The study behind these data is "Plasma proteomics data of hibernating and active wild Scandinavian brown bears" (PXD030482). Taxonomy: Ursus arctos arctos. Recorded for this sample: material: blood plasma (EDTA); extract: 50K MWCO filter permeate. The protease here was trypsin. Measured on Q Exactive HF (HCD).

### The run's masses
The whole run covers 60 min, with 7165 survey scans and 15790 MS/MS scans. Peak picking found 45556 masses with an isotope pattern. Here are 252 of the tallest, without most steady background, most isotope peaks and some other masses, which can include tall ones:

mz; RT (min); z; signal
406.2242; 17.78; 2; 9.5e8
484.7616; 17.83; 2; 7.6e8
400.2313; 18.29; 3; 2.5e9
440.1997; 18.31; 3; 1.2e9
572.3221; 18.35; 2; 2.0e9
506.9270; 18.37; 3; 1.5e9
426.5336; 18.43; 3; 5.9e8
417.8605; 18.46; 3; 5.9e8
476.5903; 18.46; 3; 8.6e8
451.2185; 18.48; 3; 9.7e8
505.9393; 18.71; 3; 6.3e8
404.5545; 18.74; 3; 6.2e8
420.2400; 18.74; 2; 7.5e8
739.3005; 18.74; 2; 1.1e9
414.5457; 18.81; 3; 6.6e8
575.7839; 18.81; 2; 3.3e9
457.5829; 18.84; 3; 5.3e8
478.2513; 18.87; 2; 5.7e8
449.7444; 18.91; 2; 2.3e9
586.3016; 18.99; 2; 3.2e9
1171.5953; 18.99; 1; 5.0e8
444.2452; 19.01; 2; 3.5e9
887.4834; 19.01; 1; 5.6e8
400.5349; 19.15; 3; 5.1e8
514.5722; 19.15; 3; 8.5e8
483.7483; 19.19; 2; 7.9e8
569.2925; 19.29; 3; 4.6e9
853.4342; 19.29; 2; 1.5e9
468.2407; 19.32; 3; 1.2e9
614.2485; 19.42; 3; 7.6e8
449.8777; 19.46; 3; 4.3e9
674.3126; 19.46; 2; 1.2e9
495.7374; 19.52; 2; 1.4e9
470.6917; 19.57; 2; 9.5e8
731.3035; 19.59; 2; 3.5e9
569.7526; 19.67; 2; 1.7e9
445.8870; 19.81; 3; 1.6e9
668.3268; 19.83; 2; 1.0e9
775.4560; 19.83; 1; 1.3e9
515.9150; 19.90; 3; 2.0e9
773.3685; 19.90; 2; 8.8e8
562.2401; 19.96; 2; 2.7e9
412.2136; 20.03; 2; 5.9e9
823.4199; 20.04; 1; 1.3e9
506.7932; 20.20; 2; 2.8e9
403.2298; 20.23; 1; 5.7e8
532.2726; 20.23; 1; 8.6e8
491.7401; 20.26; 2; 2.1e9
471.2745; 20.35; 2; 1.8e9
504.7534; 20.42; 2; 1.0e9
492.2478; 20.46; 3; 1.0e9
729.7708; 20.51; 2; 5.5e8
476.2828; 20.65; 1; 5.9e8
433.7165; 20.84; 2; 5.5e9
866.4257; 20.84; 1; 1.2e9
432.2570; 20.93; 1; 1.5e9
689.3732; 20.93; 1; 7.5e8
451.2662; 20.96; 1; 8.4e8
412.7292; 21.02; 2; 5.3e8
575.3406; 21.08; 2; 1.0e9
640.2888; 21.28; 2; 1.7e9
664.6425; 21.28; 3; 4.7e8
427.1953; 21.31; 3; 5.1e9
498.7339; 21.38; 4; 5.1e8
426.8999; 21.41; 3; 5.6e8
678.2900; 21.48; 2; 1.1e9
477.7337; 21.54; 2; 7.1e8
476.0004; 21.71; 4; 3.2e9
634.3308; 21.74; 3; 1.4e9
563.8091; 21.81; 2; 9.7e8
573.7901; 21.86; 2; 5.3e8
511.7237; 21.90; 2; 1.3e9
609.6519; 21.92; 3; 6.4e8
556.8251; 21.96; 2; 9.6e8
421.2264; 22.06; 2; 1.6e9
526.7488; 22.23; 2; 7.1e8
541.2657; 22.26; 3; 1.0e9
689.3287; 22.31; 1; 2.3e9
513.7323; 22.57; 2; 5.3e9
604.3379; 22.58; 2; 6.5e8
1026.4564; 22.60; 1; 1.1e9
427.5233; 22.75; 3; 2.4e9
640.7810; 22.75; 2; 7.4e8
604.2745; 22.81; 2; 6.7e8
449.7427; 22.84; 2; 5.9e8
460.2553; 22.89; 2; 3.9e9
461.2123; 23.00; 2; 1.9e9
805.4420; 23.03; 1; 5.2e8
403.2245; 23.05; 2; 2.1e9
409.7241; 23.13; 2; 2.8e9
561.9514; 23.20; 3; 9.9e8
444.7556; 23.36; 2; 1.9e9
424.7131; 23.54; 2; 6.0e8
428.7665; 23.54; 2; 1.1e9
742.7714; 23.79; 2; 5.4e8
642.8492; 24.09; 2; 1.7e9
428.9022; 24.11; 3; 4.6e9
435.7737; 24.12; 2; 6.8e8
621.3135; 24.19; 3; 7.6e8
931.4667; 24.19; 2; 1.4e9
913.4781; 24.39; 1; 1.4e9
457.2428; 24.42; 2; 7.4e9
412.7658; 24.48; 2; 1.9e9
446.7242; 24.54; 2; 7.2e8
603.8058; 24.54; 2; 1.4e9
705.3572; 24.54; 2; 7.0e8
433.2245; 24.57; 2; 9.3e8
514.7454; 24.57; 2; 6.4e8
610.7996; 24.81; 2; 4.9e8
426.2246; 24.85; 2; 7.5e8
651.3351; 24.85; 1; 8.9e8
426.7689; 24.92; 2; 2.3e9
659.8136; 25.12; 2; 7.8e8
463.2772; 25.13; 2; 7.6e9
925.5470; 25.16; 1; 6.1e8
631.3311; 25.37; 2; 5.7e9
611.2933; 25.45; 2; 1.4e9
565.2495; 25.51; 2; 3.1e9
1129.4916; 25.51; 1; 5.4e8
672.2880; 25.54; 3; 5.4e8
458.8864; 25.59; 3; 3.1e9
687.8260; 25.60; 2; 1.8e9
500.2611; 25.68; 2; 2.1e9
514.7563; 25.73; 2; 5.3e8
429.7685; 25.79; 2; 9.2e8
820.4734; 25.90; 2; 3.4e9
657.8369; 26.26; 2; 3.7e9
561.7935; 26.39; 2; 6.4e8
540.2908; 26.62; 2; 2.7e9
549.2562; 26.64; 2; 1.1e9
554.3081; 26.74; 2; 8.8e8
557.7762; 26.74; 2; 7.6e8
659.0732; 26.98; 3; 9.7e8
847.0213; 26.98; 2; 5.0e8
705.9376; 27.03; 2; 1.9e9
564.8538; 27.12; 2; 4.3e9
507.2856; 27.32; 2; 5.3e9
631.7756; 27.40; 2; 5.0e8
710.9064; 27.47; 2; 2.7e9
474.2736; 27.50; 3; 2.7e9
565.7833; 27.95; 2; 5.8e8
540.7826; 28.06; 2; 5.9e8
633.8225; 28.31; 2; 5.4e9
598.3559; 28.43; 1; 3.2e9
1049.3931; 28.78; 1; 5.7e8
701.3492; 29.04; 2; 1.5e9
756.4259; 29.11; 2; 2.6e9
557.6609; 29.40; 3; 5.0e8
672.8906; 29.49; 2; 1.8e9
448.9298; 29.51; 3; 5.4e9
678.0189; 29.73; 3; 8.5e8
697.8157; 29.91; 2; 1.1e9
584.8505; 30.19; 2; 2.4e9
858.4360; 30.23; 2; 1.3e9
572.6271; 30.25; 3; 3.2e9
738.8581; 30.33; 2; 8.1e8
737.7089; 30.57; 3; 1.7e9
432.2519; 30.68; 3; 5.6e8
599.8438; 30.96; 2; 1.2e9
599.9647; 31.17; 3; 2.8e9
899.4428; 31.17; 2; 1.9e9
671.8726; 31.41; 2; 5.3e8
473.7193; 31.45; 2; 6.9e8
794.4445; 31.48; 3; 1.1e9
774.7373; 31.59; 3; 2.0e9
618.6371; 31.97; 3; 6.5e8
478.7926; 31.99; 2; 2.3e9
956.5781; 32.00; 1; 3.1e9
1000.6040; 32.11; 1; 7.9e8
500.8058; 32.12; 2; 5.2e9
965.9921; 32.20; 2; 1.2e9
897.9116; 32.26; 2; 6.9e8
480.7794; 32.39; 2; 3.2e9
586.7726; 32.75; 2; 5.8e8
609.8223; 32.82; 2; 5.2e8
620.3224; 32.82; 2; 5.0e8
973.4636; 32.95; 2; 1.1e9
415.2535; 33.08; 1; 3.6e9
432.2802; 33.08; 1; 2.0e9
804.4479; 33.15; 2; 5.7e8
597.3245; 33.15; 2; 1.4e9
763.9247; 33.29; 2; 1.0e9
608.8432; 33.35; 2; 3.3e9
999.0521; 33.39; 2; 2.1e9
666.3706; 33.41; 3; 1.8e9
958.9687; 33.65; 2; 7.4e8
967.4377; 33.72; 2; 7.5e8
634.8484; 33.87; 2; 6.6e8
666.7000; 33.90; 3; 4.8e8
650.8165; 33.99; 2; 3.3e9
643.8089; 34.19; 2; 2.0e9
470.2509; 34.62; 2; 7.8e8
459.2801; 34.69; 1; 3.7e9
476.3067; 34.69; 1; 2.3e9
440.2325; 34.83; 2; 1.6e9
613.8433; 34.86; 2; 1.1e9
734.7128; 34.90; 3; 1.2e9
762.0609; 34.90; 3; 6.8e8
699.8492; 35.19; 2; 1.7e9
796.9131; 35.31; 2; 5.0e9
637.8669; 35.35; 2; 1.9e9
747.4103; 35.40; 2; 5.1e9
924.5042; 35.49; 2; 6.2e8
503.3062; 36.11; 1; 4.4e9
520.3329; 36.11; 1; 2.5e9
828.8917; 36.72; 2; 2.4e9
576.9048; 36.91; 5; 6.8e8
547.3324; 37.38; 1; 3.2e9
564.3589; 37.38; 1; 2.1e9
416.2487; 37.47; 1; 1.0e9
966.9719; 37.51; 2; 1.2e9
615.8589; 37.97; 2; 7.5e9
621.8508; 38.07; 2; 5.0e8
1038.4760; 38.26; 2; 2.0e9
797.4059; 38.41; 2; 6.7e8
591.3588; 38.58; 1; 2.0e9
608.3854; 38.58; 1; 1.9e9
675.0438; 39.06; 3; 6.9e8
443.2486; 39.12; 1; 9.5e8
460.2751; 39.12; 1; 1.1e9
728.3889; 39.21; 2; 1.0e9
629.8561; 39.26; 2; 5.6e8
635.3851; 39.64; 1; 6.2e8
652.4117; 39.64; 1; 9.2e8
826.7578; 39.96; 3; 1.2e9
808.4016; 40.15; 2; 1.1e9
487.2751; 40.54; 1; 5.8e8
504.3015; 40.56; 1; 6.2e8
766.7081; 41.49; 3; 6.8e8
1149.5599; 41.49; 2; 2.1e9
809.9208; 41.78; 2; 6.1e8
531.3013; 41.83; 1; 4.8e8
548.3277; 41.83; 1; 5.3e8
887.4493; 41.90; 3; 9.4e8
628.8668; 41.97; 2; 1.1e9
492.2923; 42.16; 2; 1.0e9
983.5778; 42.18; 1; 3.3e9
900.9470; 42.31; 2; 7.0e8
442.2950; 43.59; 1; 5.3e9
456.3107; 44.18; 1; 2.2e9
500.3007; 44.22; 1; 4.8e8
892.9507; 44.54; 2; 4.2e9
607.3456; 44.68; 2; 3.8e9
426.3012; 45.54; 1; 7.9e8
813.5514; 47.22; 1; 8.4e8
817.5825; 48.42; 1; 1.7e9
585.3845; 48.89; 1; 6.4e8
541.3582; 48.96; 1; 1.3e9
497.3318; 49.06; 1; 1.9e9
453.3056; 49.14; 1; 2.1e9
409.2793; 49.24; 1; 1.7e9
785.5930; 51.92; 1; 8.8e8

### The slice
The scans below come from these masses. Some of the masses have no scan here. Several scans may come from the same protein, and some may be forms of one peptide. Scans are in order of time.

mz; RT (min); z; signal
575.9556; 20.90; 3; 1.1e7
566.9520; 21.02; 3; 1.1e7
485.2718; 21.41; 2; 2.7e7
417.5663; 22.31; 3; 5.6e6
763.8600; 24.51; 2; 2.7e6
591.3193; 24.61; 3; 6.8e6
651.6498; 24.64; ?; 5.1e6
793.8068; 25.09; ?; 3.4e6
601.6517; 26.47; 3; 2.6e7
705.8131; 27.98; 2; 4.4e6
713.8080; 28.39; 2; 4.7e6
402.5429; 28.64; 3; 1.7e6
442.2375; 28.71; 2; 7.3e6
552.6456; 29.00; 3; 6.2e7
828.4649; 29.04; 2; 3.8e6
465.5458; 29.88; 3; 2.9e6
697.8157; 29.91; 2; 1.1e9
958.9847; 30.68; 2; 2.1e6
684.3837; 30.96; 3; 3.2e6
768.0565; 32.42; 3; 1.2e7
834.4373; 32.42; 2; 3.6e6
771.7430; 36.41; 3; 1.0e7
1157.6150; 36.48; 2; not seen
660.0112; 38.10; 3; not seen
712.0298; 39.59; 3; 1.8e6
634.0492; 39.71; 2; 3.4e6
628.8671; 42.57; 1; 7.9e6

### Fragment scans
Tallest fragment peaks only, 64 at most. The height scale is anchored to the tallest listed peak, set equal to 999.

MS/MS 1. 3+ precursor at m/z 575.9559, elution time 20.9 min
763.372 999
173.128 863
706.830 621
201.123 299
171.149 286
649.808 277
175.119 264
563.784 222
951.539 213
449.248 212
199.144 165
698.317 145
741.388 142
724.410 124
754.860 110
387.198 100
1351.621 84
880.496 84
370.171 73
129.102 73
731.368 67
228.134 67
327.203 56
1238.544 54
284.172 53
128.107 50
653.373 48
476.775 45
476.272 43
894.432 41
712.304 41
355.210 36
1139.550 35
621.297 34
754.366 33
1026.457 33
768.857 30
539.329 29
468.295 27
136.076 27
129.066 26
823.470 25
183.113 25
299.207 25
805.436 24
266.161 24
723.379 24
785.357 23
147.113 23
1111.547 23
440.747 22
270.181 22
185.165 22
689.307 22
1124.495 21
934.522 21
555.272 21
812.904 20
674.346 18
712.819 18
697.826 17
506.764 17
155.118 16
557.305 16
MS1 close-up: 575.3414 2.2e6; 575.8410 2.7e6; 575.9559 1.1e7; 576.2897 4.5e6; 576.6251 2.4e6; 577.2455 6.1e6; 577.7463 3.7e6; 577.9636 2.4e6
Labelled peaks:
| m/z | ion |
|---|---|
| 173.128 | a2 |
| 175.119 | y1 |
| 183.113 | b2-H2O |
| 201.123 | b2 |
| 228.134 | int. IN |
| 327.203 | int. VIN |
| 370.171 | y3-NH3 |
| 387.198 | y3 |
| 449.248 | y8++ |
| 506.764 | y9++ |
| 555.272 | y10-NH3++ |
| 557.305 | y5 |
| 563.784 | y10++ |
| 621.297 | y11++ |
| 649.808 | y12++ |
| 697.826 | y13-H2O++ |
| 698.317 | y13-NH3++ |
| 706.830 | y13++ |
| 723.379 | y7-H2O |
| 741.388 | y7 |
| 754.366 | y14-H2O++ |
| 754.860 | y14-NH3++ |
| 763.372 | y14++ |
| 812.904 | y15++ |
Proposed peptide: TVINGDNDRPSGIPDR (75%); alternatively none of these (25%)

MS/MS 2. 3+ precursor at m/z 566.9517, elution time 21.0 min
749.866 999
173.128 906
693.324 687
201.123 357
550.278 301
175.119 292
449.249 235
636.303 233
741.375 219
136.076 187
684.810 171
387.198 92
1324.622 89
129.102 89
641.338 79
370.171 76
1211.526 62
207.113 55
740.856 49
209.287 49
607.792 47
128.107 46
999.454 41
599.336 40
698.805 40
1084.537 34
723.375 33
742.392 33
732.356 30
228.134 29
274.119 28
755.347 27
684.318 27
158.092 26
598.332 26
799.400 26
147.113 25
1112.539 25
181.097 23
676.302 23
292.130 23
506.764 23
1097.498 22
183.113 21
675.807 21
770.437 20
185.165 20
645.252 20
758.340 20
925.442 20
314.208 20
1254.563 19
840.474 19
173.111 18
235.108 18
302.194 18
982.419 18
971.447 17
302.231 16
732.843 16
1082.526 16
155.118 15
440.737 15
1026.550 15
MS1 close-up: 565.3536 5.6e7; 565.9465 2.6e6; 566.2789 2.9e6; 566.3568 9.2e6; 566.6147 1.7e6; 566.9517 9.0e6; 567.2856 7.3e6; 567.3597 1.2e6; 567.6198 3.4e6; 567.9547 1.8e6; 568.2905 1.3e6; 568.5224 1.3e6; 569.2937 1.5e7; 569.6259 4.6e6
Labelled peaks:
| m/z | ion |
|---|---|
| 158.092 | y1-NH3 |
| 173.128 | a2 |
| 175.119 | y1 |
| 183.113 | b2-H2O |
| 201.123 | b2 |
| 314.208 | b3 |
| 370.171 | y3-NH3 |
| 387.198 | y3 |
| 440.737 | y8-NH3++ |
| 449.249 | y8++ |
| 506.764 | y9++ |
| 684.318 | y13-H2O++ |
| 684.810 | y13-NH3++ |
| 693.324 | y13++ |
| 723.375 | y7-H2O |
| 740.856 | y14-H2O++ |
| 749.866 | y14++ |
| 799.400 | y15++ |
Proposed peptide: TVISGDNDRPSGIPDR (75%); alternatively none of these (25%)

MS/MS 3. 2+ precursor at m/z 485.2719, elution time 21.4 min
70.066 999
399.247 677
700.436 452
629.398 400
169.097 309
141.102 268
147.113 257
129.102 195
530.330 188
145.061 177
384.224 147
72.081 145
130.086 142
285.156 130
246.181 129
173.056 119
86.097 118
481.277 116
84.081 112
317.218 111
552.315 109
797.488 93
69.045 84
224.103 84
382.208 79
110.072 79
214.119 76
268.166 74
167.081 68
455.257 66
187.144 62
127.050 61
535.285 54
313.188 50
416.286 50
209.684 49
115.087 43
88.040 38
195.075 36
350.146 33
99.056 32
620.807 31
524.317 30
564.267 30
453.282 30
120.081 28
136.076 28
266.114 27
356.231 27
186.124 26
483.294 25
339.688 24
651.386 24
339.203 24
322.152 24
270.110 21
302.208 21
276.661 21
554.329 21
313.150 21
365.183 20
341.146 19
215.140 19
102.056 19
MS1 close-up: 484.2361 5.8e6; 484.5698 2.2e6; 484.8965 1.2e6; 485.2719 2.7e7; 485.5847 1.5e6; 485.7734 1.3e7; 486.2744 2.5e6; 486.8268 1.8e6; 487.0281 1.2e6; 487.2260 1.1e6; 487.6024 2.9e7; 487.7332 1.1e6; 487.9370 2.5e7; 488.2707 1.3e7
Labelled peaks:
| m/z | ion |
|---|---|
| 70.066 | P immonium |
| 72.081 | V immonium |
| 84.081 | K-NH3 immonium |
| 129.102 | y1-H2O |
| 130.086 | y1-NH3 |
| 141.102 | int. PA-CO |
| 145.061 | a2 |
| 147.113 | y1 |
| 169.097 | int. PA |
| 173.056 | b2 |
| 186.124 | int. VN-CO |
| 214.119 | int. VN |
| 246.181 | y2 |
| 268.166 | int. PAV |
| 270.110 | b3 |
| 285.156 | int. AVN |
| 313.150 | a4 |
| 313.188 | int. VNV |
| 317.218 | y3 |
| 341.146 | b4 |
| 382.208 | int. PAVN |
| 384.224 | int. AVNV |
| 399.247 | y8++ |
| 416.286 | y4 |
| 481.277 | int. PAVNV |
| 530.330 | y5 |
| 552.315 | int. PAVNVA |
| 629.398 | y6 |
| 700.436 | y7 |
| 797.488 | y8 |
Proposed peptide: GS[Formyl]PAVNVAVK (55%); alternatively [Formyl]-GSPAVNVAVK (35%)
Positional isomers that this scan does not fully resolve.
Protein: Transthyretin (TTR, A0A384C416, Ursus maritimus)

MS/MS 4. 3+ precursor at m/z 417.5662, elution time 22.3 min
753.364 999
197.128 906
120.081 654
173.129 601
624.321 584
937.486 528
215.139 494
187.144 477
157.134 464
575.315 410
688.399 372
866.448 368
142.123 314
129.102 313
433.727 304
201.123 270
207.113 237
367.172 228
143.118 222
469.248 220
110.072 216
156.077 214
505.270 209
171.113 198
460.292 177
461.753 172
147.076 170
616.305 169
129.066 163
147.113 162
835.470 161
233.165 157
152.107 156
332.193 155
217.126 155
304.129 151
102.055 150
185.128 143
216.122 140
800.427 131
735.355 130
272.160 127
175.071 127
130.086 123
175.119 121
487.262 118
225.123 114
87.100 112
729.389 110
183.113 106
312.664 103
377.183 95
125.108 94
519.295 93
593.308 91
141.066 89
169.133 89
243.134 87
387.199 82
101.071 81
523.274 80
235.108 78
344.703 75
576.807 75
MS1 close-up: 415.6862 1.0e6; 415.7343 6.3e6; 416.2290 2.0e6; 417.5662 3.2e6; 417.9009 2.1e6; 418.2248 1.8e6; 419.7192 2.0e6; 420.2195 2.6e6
Labelled peaks:
| m/z | ion |
|---|---|
| 102.055 | E immonium |
| 110.072 | H immonium |
| 143.118 | int. VA-CO |
| 156.077 | y1 |
| 157.134 | int. AI-CO |
| 171.113 | int. VA |
| 173.129 | int. TV-CO |
| 183.113 | int. TV-H2O |
| 185.128 | int. AI |
| 187.144 | a2 |
| 197.128 | b2-H2O |
| 201.123 | int. TV |
| 215.139 | b2 |
| 272.160 | int. TVA |
| 312.664 | y6++ |
| 367.172 | y4 |
| 377.183 | y7++ |
| 387.199 | int. ETR |
| 433.727 | y8++ |
| 469.248 | y9++ |
| 523.274 | y5 |
| 624.321 | y6 |
| 735.355 | y7-H2O |
| 753.364 | y7 |
| 866.448 | y8 |
| 937.486 | y9 |
Proposed peptide: LTVAIETRPGGH (99%)
Protein: Carboxypeptidase N subunit 2 (CPN2, A0A8M1F2X0, Ursus maritimus)
Likely also present: ELSSFIDKGQK, 3+, precursor 417.89. Ions: y1 147.113, b2 243.134, y3 332.193, y5 575.315, y6 688.399, y7 835.470

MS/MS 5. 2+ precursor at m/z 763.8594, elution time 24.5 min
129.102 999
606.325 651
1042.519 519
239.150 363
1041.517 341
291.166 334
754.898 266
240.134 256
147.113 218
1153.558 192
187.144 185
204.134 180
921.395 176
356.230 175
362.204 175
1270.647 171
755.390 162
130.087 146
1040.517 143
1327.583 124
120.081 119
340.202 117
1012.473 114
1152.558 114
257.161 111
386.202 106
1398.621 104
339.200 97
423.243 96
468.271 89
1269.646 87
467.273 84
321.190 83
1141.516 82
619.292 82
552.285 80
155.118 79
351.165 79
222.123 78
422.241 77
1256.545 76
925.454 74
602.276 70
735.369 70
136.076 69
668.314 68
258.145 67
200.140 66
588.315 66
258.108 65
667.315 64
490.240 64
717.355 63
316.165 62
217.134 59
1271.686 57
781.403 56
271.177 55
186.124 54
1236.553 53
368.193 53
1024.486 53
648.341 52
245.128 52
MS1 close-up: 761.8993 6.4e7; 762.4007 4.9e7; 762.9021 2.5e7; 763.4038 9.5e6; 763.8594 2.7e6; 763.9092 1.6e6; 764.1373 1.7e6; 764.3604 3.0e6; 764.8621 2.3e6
Labelled peaks:
| m/z | ion |
|---|---|
| 120.081 | F immonium |
| 129.102 | y1-H2O |
| 130.087 | y1-NH3 |
| 147.113 | y1 |
| 186.124 | y2-H2O |
| 200.140 | b2 |
| 204.134 | y2 |
| 258.108 | int. AAD |
| 271.177 | b3 |
| 291.166 | y3 |
| 316.165 | int. PFA |
| 362.204 | y4 |
| 386.202 | b4 |
| 588.315 | y6-H2O |
| 602.276 | b6 |
| 606.325 | y6 |
| 717.355 | y7-H2O |
| 735.369 | y7 |
| 921.395 | b8 |
| 1012.473 | y9 |
| 1141.516 | y10 |
| 1236.553 | b11 |
| 1256.545 | y11 |
| 1327.583 | y12 |
| 1398.621 | y13 |
Proposed peptide: KAADESW[Trp->Kynurenin]EPFASGK (90%)
Protein: Transthyretin (TTR, A0A384C416, Ursus maritimus)

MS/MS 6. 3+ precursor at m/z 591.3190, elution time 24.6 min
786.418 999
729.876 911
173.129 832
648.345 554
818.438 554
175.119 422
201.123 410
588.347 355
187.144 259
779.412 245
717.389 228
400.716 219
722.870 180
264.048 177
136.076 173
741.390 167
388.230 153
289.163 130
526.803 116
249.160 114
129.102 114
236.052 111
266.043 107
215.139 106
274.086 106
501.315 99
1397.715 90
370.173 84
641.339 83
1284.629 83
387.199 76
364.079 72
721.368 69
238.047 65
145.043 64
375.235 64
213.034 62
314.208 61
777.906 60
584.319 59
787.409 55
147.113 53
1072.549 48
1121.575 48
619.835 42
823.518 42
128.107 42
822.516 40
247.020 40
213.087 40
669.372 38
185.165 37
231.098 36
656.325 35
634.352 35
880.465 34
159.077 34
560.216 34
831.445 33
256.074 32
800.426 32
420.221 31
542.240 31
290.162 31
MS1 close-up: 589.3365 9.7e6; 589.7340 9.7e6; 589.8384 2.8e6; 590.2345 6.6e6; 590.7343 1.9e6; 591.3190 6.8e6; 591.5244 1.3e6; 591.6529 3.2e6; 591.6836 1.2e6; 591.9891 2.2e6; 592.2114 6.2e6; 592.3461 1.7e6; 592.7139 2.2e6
Labelled peaks:
| m/z | ion |
|---|---|
| 136.076 | Y immonium |
| 173.129 | a2 |
| 175.119 | y1 |
| 201.123 | b2 |
| 213.087 | int. PD |
| 314.208 | b3 |
| 370.173 | y3-NH3 |
| 387.199 | y3 |
| 619.835 | y11++ |
| 721.368 | y13-NH3++ |
| 729.876 | y13++ |
| 741.390 | y7 |
| 777.906 | y14-NH3++ |
| 786.418 | y14++ |
| 880.465 | y8-NH3 |
Proposed peptide: TVIYGNLNRPSGIPDR (40%); alternatively none of these (60%)

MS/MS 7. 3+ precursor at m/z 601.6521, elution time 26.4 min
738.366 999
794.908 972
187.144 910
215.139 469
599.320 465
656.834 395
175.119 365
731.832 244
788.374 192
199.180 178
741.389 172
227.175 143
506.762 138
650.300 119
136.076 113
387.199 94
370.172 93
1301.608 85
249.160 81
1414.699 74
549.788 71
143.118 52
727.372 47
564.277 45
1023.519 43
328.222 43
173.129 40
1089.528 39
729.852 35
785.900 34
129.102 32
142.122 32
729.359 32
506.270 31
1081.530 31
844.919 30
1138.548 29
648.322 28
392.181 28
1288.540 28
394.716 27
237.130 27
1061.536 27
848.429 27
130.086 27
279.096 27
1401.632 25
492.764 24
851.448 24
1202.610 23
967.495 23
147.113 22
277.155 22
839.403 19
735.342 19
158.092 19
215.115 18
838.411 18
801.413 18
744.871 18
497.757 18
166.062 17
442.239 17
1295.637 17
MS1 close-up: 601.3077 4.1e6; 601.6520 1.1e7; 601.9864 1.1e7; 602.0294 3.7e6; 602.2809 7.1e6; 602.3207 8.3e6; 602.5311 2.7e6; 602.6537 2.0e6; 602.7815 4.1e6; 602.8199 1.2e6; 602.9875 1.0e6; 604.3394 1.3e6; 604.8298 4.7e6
Labelled peaks:
| m/z | ion |
|---|---|
| 136.076 | Y immonium |
| 158.092 | y1-NH3 |
| 175.119 | y1 |
| 187.144 | a2 |
| 199.180 | int. LI-CO |
| 215.139 | b2 |
| 227.175 | int. LI |
| 249.160 | int. IY-CO |
| 277.155 | int. IY |
| 279.096 | int. YD |
| 328.222 | b3 |
| 370.172 | y3-NH3 |
| 387.199 | y3 |
| 392.181 | int. IYD |
| 492.764 | y9++ |
| 549.788 | y10++ |
| 599.320 | y11++ |
| 648.322 | y12-NH3++ |
| 656.834 | y12++ |
| 729.359 | y13-H2O++ |
| 729.852 | y13-NH3++ |
| 738.366 | y13++ |
| 741.389 | y7 |
| 785.900 | y14-H2O++ |
| 794.908 | y14++ |
| 801.413 | b7-H2O |
| 851.448 | y15++ |
| 967.495 | y9-NH3 |
| 1081.530 | y10-NH3 |
| 1295.637 | y12-NH3 |
Proposed peptide: TLIYDVNSRPSGIPDR (75%); alternatively none of these (25%)

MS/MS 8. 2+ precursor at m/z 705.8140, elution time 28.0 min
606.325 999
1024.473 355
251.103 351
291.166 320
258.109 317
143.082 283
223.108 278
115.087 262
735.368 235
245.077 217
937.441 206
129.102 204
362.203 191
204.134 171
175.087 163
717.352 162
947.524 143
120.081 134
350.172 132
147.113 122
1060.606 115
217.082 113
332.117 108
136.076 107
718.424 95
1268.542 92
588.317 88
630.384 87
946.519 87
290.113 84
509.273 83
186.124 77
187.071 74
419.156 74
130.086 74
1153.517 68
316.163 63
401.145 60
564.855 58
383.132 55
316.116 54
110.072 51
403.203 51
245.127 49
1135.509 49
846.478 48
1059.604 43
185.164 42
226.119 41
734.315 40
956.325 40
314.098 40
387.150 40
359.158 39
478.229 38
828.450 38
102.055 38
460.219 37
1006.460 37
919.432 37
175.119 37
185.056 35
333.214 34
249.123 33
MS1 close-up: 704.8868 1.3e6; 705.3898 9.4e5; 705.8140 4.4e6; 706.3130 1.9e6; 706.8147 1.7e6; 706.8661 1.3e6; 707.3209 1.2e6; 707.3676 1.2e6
Compared with scan 5, this peptide measures about 116.09 Da lighter. Recurring here: scan 5's y1, y2, y3, y4, y6 and y7.
Labelled peaks:
| m/z | ion |
|---|---|
| 102.055 | E immonium |
| 115.087 | a2 |
| 120.081 | F immonium |
| 129.102 | y1-H2O |
| 130.086 | y1-NH3 |
| 143.082 | b2 |
| 147.113 | y1 |
| 186.124 | y2-H2O |
| 187.071 | int. AD |
| 204.134 | y2 |
| 217.082 | int. ES |
| 245.077 | int. DE |
| 245.127 | int. PF |
| 258.109 | b3 |
| 290.113 | int. SW[Oxidation] |
| 291.166 | y3 |
| 316.116 | int. ADE |
| 316.163 | int. PFA |
| 359.158 | a4 |
| 362.203 | y4 |
| 387.150 | b4 |
| 401.145 | int. ESW[Oxidation]-H2O |
| 419.156 | int. ESW[Oxidation] |
| 460.219 | y8-H2O++ |
| 509.273 | y5 |
| 588.317 | y6-H2O |
| 606.325 | y6 |
| 717.352 | y7-H2O |
| 735.368 | y7 |
| 919.432 | y8-H2O |
| 937.441 | y8 |
| 1006.460 | y9-H2O |
| 1024.473 | y9 |
| 1135.509 | y10-H2O |
| 1153.517 | y10 |
| 1268.542 | y11 |
Proposed peptide: AADESW[Oxidation]EPFASGK (90%)
Protein: Transthyretin (TTR, A0A384C416, Ursus maritimus)

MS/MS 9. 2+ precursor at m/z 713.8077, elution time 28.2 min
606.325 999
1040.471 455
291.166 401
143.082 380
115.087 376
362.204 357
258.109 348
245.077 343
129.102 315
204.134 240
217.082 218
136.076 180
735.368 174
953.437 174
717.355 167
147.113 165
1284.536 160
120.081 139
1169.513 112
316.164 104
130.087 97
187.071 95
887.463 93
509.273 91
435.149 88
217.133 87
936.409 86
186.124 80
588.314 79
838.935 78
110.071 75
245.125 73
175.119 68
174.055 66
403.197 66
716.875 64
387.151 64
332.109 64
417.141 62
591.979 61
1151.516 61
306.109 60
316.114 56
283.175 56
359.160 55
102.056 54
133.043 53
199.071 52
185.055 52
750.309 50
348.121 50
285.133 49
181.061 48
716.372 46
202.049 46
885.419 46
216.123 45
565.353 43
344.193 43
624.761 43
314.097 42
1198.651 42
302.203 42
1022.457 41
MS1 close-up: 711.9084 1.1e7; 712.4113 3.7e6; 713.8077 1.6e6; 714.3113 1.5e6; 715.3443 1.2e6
Relative to scan 8, the neutral mass is about 15.99 Da heavier. The peaks in common include scan 8's b4, y1, y2, y3, y4, y5, y6 and y7. Shifted by that mass: scan 8's y8 to 953.437, y9 to 1040.471, y10 to 1169.513, y11 to 1284.536.
Labelled peaks:
| m/z | ion |
|---|---|
| 102.056 | E immonium |
| 115.087 | a2 |
| 120.081 | F immonium |
| 129.102 | y1-H2O |
| 130.087 | y1-NH3 |
| 143.082 | b2 |
| 147.113 | y1 |
| 186.124 | y2-H2O |
| 187.071 | int. AD |
| 199.071 | int. ES-H2O |
| 204.134 | y2 |
| 217.082 | int. ES |
| 245.077 | int. DE |
| 258.109 | b3 |
| 291.166 | y3 |
| 306.109 | int. SW[Dioxidation] |
| 314.097 | int. DES-H2O |
| 316.114 | int. ADE |
| 316.164 | int. PFA |
| 332.109 | int. DES |
| 344.193 | y4-H2O |
| 348.121 | int. W[Dioxidation]E |
| 362.204 | y4 |
| 387.151 | b4 |
| 403.197 | int. PFAS |
| 417.141 | int. ESW[Dioxidation]-H2O |
| 435.149 | int. ESW[Dioxidation] |
| 509.273 | y5 |
| 588.314 | y6-H2O |
| 606.325 | y6 |
| 717.355 | y7-H2O |
| 735.368 | y7 |
| 936.409 | y8-NH3 |
| 953.437 | y8 |
| 1022.457 | y9-H2O |
| 1040.471 | y9 |
| 1169.513 | y10 |
| 1284.536 | y11 |
Proposed peptide: AADESW[Dioxidation]EPFASGK (90%)
Protein: Transthyretin (TTR, A0A384C416, Ursus maritimus)

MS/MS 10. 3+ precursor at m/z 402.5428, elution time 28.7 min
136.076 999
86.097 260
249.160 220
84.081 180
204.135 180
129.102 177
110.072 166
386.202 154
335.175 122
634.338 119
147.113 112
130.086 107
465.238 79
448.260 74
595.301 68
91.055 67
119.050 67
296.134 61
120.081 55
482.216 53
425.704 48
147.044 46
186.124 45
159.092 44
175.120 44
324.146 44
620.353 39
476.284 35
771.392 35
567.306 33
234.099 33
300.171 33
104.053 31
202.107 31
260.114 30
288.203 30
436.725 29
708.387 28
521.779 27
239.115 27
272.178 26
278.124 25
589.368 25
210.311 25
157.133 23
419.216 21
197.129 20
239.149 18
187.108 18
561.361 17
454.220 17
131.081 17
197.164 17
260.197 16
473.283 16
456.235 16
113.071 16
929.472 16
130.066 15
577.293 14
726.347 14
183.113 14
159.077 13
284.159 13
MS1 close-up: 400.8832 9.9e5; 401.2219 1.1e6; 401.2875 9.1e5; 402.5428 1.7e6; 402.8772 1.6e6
Labelled peaks:
| m/z | ion |
|---|---|
| 84.081 | K-NH3 immonium |
| 86.097 | L/I immonium |
| 104.053 | M immonium |
| 110.072 | H immonium |
| 129.102 | y1-H2O |
| 130.086 | y1-NH3 |
| 131.081 | int. GT-CO |
| 136.076 | Y immonium |
| 147.113 | y1 |
| 159.077 | int. GT |
| 159.092 | W immonium |
| 186.124 | y2-H2O |
| 187.108 | y2-NH3 |
| 204.135 | y2 |
| 239.115 | int. TH |
| 249.160 | a2 |
| 272.178 | int. WL-CO |
| 278.124 | int. GTH-H2O |
| 296.134 | int. GTH |
| 300.171 | int. WL |
| 324.146 | int. HW |
| 335.175 | y3 |
| 386.202 | y6++ |
| 436.725 | y7++ |
| 448.260 | y4 |
| 456.235 | y8-H2O++ |
| 465.238 | y8++ |
| 482.216 | int. GTHW |
| 521.779 | y9++ |
| 634.338 | y5 |
| 771.392 | y6 |
| 929.472 | y8 |
Proposed peptide: YLGTHWLMGK (99%)
Protein: Platelet-activating factor acetylhydrolase (PLA2G7, A0A452R793, Ursus americanus)

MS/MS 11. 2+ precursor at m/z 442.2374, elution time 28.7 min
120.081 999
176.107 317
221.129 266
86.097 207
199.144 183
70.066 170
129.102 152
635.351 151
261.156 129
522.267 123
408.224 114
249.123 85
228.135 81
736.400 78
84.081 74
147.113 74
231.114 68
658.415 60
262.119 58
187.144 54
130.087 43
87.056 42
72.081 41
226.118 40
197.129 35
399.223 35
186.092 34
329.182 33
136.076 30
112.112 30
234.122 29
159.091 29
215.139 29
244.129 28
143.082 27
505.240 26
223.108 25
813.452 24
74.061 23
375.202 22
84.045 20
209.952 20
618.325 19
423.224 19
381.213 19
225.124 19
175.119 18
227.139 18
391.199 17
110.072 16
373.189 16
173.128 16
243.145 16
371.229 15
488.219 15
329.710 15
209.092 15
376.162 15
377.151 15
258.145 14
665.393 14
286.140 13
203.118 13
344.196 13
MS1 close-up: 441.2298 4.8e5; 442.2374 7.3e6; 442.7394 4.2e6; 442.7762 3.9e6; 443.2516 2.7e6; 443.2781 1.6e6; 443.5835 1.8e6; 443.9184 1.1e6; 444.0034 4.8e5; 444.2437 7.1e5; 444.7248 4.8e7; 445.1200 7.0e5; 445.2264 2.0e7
Labelled peaks:
| m/z | ion |
|---|---|
| 74.061 | T immonium |
| 84.081 | K-NH3 immonium |
| 86.097 | L/I immonium |
| 87.056 | N immonium |
| 120.081 | F immonium |
| 129.102 | y1-H2O |
| 130.087 | y1-NH3 |
| 147.113 | y1 |
| 187.144 | int. TL-CO |
| 197.129 | int. TL-H2O |
| 215.139 | int. TL |
| 221.129 | a2 |
| 228.135 | int. LN |
| 231.114 | b2-H2O |
| 234.122 | int. NF-CO |
| 243.145 | y2-H2O |
| 244.129 | y2-NH3 |
| 249.123 | b2 |
| 261.156 | y2 |
| 262.119 | int. NF |
| 329.182 | int. TLN |
| 344.196 | b3-H2O |
| 375.202 | int. LNF |
| 376.162 | int. NFN |
| 391.199 | y3-NH3 |
| 408.224 | y3 |
| 505.240 | y4-NH3 |
| 522.267 | y4 |
| 618.325 | y5-NH3 |
| 635.351 | y5 |
| 736.400 | y6 |
Proposed peptide: FTLNFNK (99%)
Protein: Carboxypeptidase N subunit 2 (CPN2, A0A8M1F2X0, Ursus maritimus)

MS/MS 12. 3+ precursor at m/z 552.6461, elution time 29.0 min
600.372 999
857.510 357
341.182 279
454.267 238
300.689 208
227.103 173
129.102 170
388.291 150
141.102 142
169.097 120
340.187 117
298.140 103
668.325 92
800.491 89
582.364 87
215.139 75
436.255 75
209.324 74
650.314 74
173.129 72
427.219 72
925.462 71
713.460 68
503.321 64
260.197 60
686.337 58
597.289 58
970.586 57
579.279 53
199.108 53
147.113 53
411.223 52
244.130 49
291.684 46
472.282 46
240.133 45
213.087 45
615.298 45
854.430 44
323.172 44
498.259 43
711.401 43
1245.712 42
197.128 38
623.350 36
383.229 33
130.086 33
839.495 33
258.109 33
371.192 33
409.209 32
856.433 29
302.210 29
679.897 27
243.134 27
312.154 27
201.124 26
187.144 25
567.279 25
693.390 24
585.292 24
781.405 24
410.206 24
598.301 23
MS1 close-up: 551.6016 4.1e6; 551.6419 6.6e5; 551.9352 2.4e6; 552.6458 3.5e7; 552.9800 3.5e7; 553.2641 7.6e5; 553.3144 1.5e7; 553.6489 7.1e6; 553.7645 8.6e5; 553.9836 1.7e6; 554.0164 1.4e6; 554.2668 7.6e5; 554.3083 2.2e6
Labelled peaks:
| m/z | ion |
|---|---|
| 129.102 | y1-H2O |
| 130.086 | y1-NH3 |
| 141.102 | a2 |
| 147.113 | y1 |
| 169.097 | b2 |
| 173.129 | int. IS-CO |
| 187.144 | int. TL-CO |
| 197.128 | int. TL-H2O |
| 199.108 | int. PE-CO |
| 201.124 | int. IS |
| 213.087 | int. PD |
| 215.139 | int. TL |
| 227.103 | int. PE |
| 243.134 | int. EI |
| 244.130 | int. DK |
| 260.197 | y2 |
| 291.684 | y5-H2O++ |
| 298.140 | b3 |
| 300.689 | y5++ |
| 340.187 | int. PEI |
| 341.182 | int. PDK |
| 383.229 | a4 |
| 388.291 | y3 |
| 411.223 | b4 |
| 427.219 | int. PEIS |
| 454.267 | int. IPDK |
| 498.259 | b5 |
| 503.321 | y4 |
| 567.279 | b6-H2O |
| 582.364 | y5-H2O |
| 585.292 | b6 |
| 600.372 | y5 |
| 615.298 | int. PEISST |
| 623.350 | y12++ |
| 668.325 | b7-H2O |
| 679.897 | y13++ |
| 686.337 | b7 |
| 713.460 | y6 |
| 781.405 | b8-H2O |
| 800.491 | y7 |
| 839.495 | y8-H2O |
| 856.433 | b9 |
| 857.510 | y8 |
| 925.462 | b10-H2O |
| 970.586 | y9 |
| 1245.712 | y12 |
Proposed peptide: APEISSTLGSIPDKLK (99%)
Protein: Apolipoprotein C-I (APOC1, P0DPH6, Ursus maritimus)

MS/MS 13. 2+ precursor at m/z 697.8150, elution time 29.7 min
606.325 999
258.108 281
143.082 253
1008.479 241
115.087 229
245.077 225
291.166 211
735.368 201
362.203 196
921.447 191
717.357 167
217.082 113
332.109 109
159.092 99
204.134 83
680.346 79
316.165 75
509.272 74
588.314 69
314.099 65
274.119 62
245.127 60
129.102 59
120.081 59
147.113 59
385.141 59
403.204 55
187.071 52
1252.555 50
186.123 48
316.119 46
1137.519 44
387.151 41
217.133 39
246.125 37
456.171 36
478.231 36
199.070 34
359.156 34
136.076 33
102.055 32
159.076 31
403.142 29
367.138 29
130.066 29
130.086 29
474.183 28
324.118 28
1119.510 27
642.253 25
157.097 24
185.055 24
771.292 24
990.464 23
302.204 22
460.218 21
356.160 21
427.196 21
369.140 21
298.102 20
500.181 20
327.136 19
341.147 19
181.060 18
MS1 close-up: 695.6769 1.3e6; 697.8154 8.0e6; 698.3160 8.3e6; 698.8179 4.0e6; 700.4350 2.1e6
Against scan 8, this peptide measures about 16.00 Da lighter. Recurring here: that scan's b4, y1, y2, y3, y4, y5, y6 and y7. Shifted by that mass: that scan's y8 to 921.447, y9 to 1008.479, y10 to 1137.519, y11 to 1252.555.
Labelled peaks:
| m/z | ion |
|---|---|
| 102.055 | E immonium |
| 115.087 | a2 |
| 120.081 | F immonium |
| 129.102 | y1-H2O |
| 130.086 | y1-NH3 |
| 143.082 | b2 |
| 147.113 | y1 |
| 159.076 | int. AS |
| 159.092 | W immonium |
| 186.123 | y2-H2O |
| 187.071 | int. AD |
| 199.070 | int. ES-H2O |
| 204.134 | y2 |
| 217.082 | int. ES |
| 217.133 | int. PF-CO |
| 245.077 | int. DE |
| 245.127 | int. PF |
| 246.125 | int. SW-CO |
| 258.108 | b3 |
| 274.119 | int. SW |
| 291.166 | y3 |
| 314.099 | int. DES-H2O |
| 316.165 | int. PFA |
| 332.109 | int. DES |
| 359.156 | a4 |
| 362.203 | y4 |
| 369.140 | b4-H2O |
| 387.151 | b4 |
| 456.171 | b5-H2O |
| 460.218 | int. PFASG |
| 474.183 | b5 |
| 509.272 | y5 |
| 588.314 | y6-H2O |
| 606.325 | y6 |
| 642.253 | b6-H2O |
| 717.357 | y7-H2O |
| 735.368 | y7 |
| 771.292 | b7-H2O |
| 921.447 | y8 |
| 990.464 | y9-H2O |
| 1008.479 | y9 |
| 1119.510 | y10-H2O |
| 1137.519 | y10 |
| 1252.555 | y11 |
Proposed peptide: AADESWEPFASGK (99%)
Protein: Transthyretin (TTR, A0A384C416, Ursus maritimus)

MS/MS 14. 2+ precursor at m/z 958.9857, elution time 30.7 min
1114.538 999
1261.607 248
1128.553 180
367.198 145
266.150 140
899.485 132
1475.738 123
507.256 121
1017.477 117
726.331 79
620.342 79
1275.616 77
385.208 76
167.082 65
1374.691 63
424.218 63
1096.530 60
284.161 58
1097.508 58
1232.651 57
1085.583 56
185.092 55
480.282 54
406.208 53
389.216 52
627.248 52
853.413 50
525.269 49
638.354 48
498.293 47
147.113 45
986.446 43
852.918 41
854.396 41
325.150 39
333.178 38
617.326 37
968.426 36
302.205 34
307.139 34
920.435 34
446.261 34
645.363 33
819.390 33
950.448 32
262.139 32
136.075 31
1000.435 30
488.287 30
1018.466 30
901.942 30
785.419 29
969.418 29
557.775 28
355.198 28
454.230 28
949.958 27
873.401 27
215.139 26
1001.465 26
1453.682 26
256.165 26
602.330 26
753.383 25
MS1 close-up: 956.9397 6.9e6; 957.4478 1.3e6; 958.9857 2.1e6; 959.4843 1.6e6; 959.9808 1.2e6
Labelled peaks:
| m/z | ion |
|---|---|
| 147.113 | y1 |
| 167.082 | int. PS-H2O |
| 185.092 | int. PS |
| 215.139 | int. TL |
| 266.150 | int. PSV-H2O |
| 284.161 | int. PSV |
| 325.150 | b4-H2O |
| 355.198 | int. APSV |
| 385.208 | int. PSVT |
| 389.216 | y4 |
| 424.218 | b5-H2O |
| 488.287 | y5 |
| 498.293 | int. PSVTL |
| 525.269 | b6-H2O |
| 557.775 | y11++ |
| 617.326 | y6 |
| 638.354 | b7-H2O |
| 645.363 | int. PSVTLF |
| 785.419 | b8-H2O |
| 920.435 | y9 |
| 1017.477 | y10 |
| 1096.530 | y11-H2O |
| 1097.508 | y11-NH3 |
| 1114.538 | y11 |
| 1261.607 | y12 |
| 1374.691 | y13 |
| 1475.738 | y14 |
Proposed peptide: SAPSVTLFPPSSEEVGANK (75%); alternatively none of these (25%)

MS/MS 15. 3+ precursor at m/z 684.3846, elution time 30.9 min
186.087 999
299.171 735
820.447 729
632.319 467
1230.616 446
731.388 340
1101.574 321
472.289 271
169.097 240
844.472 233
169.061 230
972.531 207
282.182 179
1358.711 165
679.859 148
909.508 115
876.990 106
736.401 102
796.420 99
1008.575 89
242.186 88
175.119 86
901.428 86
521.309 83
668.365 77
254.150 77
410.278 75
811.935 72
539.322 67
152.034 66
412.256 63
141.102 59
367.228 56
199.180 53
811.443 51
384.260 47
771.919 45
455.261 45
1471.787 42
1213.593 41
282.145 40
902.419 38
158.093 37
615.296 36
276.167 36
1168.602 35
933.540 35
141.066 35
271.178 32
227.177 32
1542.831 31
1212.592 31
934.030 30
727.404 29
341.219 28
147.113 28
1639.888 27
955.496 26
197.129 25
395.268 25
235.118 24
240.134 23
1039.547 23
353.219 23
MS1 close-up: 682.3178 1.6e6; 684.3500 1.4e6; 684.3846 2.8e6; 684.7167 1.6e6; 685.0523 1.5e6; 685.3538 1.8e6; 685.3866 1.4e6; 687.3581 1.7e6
Labelled peaks:
| m/z | ion |
|---|---|
| 141.102 | int. PA-CO |
| 158.093 | a2 |
| 169.061 | b2-NH3 |
| 169.097 | int. PA |
| 175.119 | y1 |
| 186.087 | b2 |
| 197.129 | int. PV |
| 199.180 | int. LL-CO |
| 227.177 | int. LL |
| 242.186 | int. LK |
| 271.178 | a3 |
| 276.167 | y2 |
| 282.145 | b3-NH3 |
| 282.182 | int. LPA |
| 299.171 | b3 |
| 341.219 | int. QLV |
| 384.260 | a4 |
| 395.268 | int. LLPA |
| 410.278 | int. PALK |
| 412.256 | b4 |
| 455.261 | y4-NH3 |
| 472.289 | y4 |
| 539.322 | int. PALKE |
| 615.296 | y5-NH3 |
| 632.319 | y5 |
| 668.365 | int. PALKEE |
| 679.859 | y11++ |
| 731.388 | y6 |
| 736.401 | y12++ |
| 771.919 | y13++ |
| 811.443 | y14-H2O++ |
| 811.935 | y14-NH3++ |
| 820.447 | y14++ |
| 844.472 | y7 |
| 876.990 | y15++ |
| 955.496 | y8-NH3 |
| 972.531 | y8 |
| 1101.574 | y9 |
| 1213.593 | y10-NH3 |
| 1230.616 | y10 |
| 1358.711 | y11 |
| 1471.787 | y12 |
| 1542.831 | y13 |
| 1639.888 | y14 |
Proposed peptide: GQLLPALKEEQLVC[Carbamidomethyl]PVTR (99%)
Protein: Carboxypeptidase N subunit 2 (CPN2, A0A8M1F2X0, Ursus maritimus)

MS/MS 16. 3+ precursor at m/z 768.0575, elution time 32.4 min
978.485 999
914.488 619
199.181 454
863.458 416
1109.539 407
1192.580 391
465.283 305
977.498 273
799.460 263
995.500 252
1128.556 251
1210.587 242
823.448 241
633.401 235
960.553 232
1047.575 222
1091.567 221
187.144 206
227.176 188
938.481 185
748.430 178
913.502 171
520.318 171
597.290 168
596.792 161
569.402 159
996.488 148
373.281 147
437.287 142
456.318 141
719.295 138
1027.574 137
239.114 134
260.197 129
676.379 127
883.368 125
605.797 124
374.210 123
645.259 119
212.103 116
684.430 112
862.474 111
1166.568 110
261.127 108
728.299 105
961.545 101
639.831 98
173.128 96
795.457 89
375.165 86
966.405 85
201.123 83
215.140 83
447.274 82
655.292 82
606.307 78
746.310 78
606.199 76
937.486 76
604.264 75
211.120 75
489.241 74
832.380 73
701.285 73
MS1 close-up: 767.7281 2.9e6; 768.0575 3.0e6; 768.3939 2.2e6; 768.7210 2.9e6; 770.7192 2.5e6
Labelled peaks: no assignments
Proposed peptide: no peptide assigned
Seems to contain ions of: IITHPNFNGNTLDNDIM[Oxidation]LIK, 3+, precursor 767.06. Ions: b2 227.176, y2 260.197, y3 373.281, b4 465.283, y4 520.318, y5 633.401, b6 676.379, y6 748.430, b7 823.448, y7 862.474, b8 937.486, y8 977.498

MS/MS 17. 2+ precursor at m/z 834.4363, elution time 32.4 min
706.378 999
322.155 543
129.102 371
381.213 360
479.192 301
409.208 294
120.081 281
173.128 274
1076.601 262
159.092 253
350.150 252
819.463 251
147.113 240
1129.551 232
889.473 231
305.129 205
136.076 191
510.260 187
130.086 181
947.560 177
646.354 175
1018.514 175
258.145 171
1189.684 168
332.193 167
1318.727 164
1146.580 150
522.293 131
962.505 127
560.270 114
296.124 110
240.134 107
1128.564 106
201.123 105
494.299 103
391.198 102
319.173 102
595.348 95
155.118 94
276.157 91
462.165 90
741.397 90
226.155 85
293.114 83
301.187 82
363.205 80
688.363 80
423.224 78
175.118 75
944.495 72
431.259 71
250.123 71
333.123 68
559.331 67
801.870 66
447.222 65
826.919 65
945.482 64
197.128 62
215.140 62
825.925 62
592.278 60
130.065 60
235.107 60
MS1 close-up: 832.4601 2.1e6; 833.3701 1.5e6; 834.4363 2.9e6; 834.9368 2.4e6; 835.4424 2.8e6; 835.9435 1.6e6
Labelled peaks:
| m/z | ion |
|---|---|
| 120.081 | F immonium |
| 129.102 | y1-H2O |
| 130.086 | y1-NH3 |
| 136.076 | Y immonium |
| 147.113 | y1 |
| 159.092 | W immonium |
| 197.128 | int. PV |
| 235.107 | int. SF |
| 258.145 | y2-H2O |
| 276.157 | y2 |
| 293.114 | int. YE |
| 322.155 | a2 |
| 350.150 | b2 |
| 423.224 | y3 |
| 479.192 | b3 |
| 510.260 | y4 |
| 560.270 | int. PVSFE |
| 592.278 | b4 |
| 595.348 | y10++ |
| 688.363 | y6-H2O |
| 706.378 | y6 |
| 741.397 | y12++ |
| 819.463 | y7 |
| 825.925 | precursor-NH3++ |
| 944.495 | b7-H2O |
| 945.482 | b7-NH3 |
| 947.560 | y8 |
| 962.505 | b7 |
| 1076.601 | y9 |
| 1189.684 | y10 |
| 1318.727 | y11 |
Proposed peptide: WYEIEKIPVSFEK (99%)
Protein: Apolipoprotein D (APOD, A0A452RAE8, Ursus americanus)

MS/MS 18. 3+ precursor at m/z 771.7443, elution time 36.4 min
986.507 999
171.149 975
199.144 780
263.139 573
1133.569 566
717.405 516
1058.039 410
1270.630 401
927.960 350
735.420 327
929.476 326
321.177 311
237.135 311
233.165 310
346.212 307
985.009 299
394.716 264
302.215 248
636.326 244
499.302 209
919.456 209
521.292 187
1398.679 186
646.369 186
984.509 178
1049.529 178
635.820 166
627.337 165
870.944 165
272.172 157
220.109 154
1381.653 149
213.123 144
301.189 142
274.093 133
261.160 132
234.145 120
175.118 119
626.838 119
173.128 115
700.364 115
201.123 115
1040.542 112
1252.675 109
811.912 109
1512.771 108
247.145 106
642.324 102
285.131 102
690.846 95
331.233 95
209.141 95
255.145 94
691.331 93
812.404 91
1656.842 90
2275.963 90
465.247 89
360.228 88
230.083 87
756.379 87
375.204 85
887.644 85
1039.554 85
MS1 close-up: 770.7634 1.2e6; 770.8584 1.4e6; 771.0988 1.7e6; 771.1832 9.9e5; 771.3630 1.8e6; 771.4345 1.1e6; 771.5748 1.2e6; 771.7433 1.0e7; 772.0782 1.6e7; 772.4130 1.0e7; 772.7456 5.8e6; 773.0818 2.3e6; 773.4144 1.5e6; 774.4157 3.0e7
Labelled peaks:
| m/z | ion |
|---|---|
| 171.149 | a2 |
| 175.118 | y1 |
| 199.144 | b2 |
| 233.165 | int. FL-CO |
| 247.145 | int. VF |
| 255.145 | y2-NH3 |
| 261.160 | int. FL |
| 272.172 | y2 |
| 346.212 | b3 |
| 360.228 | int. VFL |
| 375.204 | int. FLN |
| 465.247 | y9++ |
| 499.302 | y5 |
| 635.820 | y12++ |
| 636.326 | y12++ isotope |
| 646.369 | y6 |
| 690.846 | y13-H2O++ |
| 691.331 | y13-NH3++ |
| 717.405 | y7 |
| 756.379 | y14++ |
| 811.912 | y15-NH3++ |
| 870.944 | y16++ |
| 919.456 | y17-NH3++ |
| 927.960 | y17++ |
| 929.476 | y9 |
| 984.509 | y18++ |
| 985.009 | y18++ isotope |
| 986.507 | y10 |
| 1049.529 | y19-NH3++ |
| 1058.039 | y19++ |
| 1133.569 | y11 |
| 1270.630 | y12 |
| 1381.653 | y13-NH3 |
| 1398.679 | y13 |
Proposed peptide: VVFLNTQLQHFGPDAFGGLPR (99%)
Protein: Carboxypeptidase N subunit 2 (CPN2, A0A8M1F2X0, Ursus maritimus)

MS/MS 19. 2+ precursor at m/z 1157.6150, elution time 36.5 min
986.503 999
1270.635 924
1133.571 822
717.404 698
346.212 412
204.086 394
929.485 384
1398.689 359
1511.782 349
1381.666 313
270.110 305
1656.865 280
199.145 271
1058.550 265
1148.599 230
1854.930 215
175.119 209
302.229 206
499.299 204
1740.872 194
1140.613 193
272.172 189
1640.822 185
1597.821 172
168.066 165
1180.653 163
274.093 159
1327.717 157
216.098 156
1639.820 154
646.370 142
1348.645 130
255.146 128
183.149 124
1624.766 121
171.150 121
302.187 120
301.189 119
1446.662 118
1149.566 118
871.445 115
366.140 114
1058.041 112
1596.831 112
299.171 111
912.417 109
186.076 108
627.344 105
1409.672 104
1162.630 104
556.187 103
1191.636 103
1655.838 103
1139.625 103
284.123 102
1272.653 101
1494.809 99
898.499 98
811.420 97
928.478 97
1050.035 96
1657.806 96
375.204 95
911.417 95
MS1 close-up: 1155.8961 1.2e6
Labelled peaks:
| m/z | ion |
|---|---|
| 171.150 | a2 |
| 175.119 | y1 |
| 199.145 | b2 |
| 216.098 | int. NT |
| 255.146 | y2-NH3 |
| 270.110 | int. GPD |
| 272.172 | y2 |
| 284.123 | int. PDA |
| 346.212 | b3 |
| 375.204 | int. FLN |
| 499.299 | y5 |
| 646.370 | y6 |
| 717.404 | y7 |
| 811.420 | y15-H2O++ |
| 898.499 | b8-NH3 |
| 929.485 | y9 |
| 986.503 | y10 |
| 1058.041 | y19++ |
| 1058.550 | y19++ isotope |
| 1133.571 | y11 |
| 1148.599 | precursor-NH3++ |
| 1162.630 | b10-H2O |
| 1180.653 | b10 |
| 1270.635 | y12 |
| 1327.717 | b11 |
| 1381.666 | y13-NH3 |
| 1398.689 | y13 |
| 1511.782 | y14 |
| 1596.831 | b14 |
| 1597.821 | b14 isotope |
| 1639.820 | y15 |
| 1640.822 | y15 isotope |
| 1740.872 | y16 |
| 1854.930 | y17 |
Proposed peptide: VVFLNTQLQHFGPDAFGGLPR isolated at M+1 (99%)
Protein: Carboxypeptidase N subunit 2 (CPN2, A0A8M1F2X0, Ursus maritimus)

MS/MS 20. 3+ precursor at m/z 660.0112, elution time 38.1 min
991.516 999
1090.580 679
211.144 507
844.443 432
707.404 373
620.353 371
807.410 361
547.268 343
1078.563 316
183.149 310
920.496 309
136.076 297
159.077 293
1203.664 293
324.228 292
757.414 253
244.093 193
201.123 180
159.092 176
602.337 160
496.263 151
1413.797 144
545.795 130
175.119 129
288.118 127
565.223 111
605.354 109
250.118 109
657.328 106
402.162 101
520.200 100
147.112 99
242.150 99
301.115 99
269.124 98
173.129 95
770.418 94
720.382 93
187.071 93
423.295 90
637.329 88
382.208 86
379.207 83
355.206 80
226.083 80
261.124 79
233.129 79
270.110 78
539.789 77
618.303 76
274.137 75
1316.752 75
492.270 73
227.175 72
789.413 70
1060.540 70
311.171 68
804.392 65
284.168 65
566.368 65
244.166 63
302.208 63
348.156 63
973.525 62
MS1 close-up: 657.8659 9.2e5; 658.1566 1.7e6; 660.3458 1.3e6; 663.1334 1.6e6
Labelled peaks:
| m/z | ion |
|---|---|
| 136.076 | Y immonium |
| 159.077 | b2 |
| 175.119 | y1 |
| 183.149 | int. PL-CO |
| 187.071 | int. GE |
| 211.144 | int. PL |
| 226.083 | int. EN-H2O |
| 227.175 | int. LI |
| 233.129 | int. YP-CO |
| 242.150 | int. LGA |
| 244.093 | int. EN |
| 261.124 | int. YP |
| 270.110 | b3-H2O |
| 288.118 | b3 |
| 301.115 | int. GEN |
| 324.228 | int. PLI |
| 379.207 | y7++ |
| 402.162 | b4 |
| 423.295 | int. PLIV |
| 496.263 | y9++ |
| 545.795 | y10++ |
| 565.223 | b5 |
| 602.337 | y11++ |
| 620.353 | y6 |
| 707.404 | y13++ |
| 757.414 | y7 |
| 844.443 | y8 |
| 991.516 | y9 |
| 1090.580 | y10 |
| 1203.664 | y11 |
| 1316.752 | y12 |
| 1413.797 | y13 |
Proposed peptide: TGENYPLIVFSHGLGAFR (99%)
Protein: Platelet-activating factor acetylhydrolase (PLA2G7, A0A452R793, Ursus americanus)

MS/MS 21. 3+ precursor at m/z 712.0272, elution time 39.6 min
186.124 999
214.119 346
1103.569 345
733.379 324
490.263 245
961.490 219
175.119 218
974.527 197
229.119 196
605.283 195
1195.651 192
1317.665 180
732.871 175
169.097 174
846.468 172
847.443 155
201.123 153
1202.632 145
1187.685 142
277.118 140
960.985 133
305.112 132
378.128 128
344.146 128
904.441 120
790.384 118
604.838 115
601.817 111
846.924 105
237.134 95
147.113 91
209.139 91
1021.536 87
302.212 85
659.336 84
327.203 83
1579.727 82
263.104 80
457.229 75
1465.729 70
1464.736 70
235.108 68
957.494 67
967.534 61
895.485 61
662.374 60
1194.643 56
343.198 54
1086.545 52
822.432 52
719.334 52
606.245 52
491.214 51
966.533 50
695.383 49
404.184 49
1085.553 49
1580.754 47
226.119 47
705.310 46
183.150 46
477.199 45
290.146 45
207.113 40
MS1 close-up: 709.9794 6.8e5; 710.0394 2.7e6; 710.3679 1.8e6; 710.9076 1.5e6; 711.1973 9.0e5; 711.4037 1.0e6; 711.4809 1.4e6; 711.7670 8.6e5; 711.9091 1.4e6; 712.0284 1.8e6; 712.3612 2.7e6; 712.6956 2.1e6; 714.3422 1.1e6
Labelled peaks:
| m/z | ion |
|---|---|
| 175.119 | y1 |
| 186.124 | a2 |
| 201.123 | int. SI |
| 214.119 | b2 |
| 229.119 | int. LD |
| 235.108 | int. DF-CO |
| 263.104 | int. DF |
| 290.146 | y2 |
| 327.203 | b3 |
| 344.146 | int. DLD |
| 378.128 | int. DFD |
| 457.229 | int. LDLD |
| 477.199 | int. DFDV |
| 490.263 | y4 |
| 491.214 | int. DLDF |
| 601.817 | y10++ |
| 605.283 | y5 |
| 659.336 | y11++ |
| 732.871 | y12++ |
| 733.379 | y6 |
| 790.384 | y13++ |
| 846.468 | y7 |
| 846.924 | y14++ |
| 904.441 | y15++ |
| 957.494 | y8-NH3 |
| 960.985 | y16++ |
| 961.490 | y16++ isotope |
| 974.527 | y8 |
| 1085.553 | y9-H2O |
| 1086.545 | y9-NH3 |
| 1103.569 | y9 |
| 1202.632 | y10 |
| 1317.665 | y11 |
| 1464.736 | y12 |
| 1465.729 | y12 isotope |
Proposed peptide: NVLDLDFDVEQLKDSIDR (99%)
Protein: Platelet-activating factor acetylhydrolase (PLA2G7, A0A452R793, Ursus americanus)

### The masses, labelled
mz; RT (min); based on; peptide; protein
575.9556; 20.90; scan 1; TVINGDNDRPSGIPDR (uncertain); -
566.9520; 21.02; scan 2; TVISGDNDRPSGIPDR (uncertain); -
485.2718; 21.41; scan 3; GS[Formyl]PAVNVAVK (site uncertain); TTR
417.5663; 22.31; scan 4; LTVAIETRPGGH; CPN2
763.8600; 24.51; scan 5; KAADESW[Trp->Kynurenin]EPFASGK; TTR
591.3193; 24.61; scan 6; TVIYGNLNRPSGIPDR (only a guess); -
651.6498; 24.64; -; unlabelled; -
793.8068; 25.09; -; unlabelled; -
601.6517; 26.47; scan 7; TLIYDVNSRPSGIPDR (uncertain); -
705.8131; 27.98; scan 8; AADESW[Oxidation]EPFASGK; TTR
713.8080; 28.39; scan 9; AADESW[Dioxidation]EPFASGK; TTR
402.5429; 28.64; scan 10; YLGTHWLMGK; PLA2G7
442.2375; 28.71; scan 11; FTLNFNK; CPN2
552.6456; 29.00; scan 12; APEISSTLGSIPDKLK; APOC1
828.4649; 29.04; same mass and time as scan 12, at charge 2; APEISSTLGSIPDKLK; APOC1
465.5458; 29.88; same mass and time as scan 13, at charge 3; AADESWEPFASGK; TTR
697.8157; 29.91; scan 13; AADESWEPFASGK; TTR
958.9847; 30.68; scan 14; SAPSVTLFPPSSEEVGANK (uncertain); -
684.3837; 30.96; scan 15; GQLLPALKEEQLVC[Carbamidomethyl]PVTR; CPN2
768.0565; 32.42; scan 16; unlabelled; -
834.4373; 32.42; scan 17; WYEIEKIPVSFEK; APOD
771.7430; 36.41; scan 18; VVFLNTQLQHFGPDAFGGLPR; CPN2
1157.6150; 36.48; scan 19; VVFLNTQLQHFGPDAFGGLPR isolated at M+1; CPN2
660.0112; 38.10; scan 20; TGENYPLIVFSHGLGAFR; PLA2G7
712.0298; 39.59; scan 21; NVLDLDFDVEQLKDSIDR; PLA2G7
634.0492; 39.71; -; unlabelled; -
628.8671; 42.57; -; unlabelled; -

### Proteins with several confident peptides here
- Scans 3, 5, 8, 9 and 13: 3 peptides of Transthyretin (TTR, A0A384C416, Ursus maritimus). These scans cover residues 42-51 and 55-68 of its 147 residues.
- Scans 4, 11, 15, 18 and 19: 4 peptides of Carboxypeptidase N subunit 2 (CPN2, A0A8M1F2X0, Ursus maritimus). These scans cover residues 78-98, 126-132, 432-449 and 536-547 of its 547 residues.
- Scans 10, 20 and 21: 3 peptides of Platelet-activating factor acetylhydrolase (PLA2G7, A0A452R793, Ursus americanus). These scans cover residues 111-120, 141-158 and 249-266 of its 405 residues.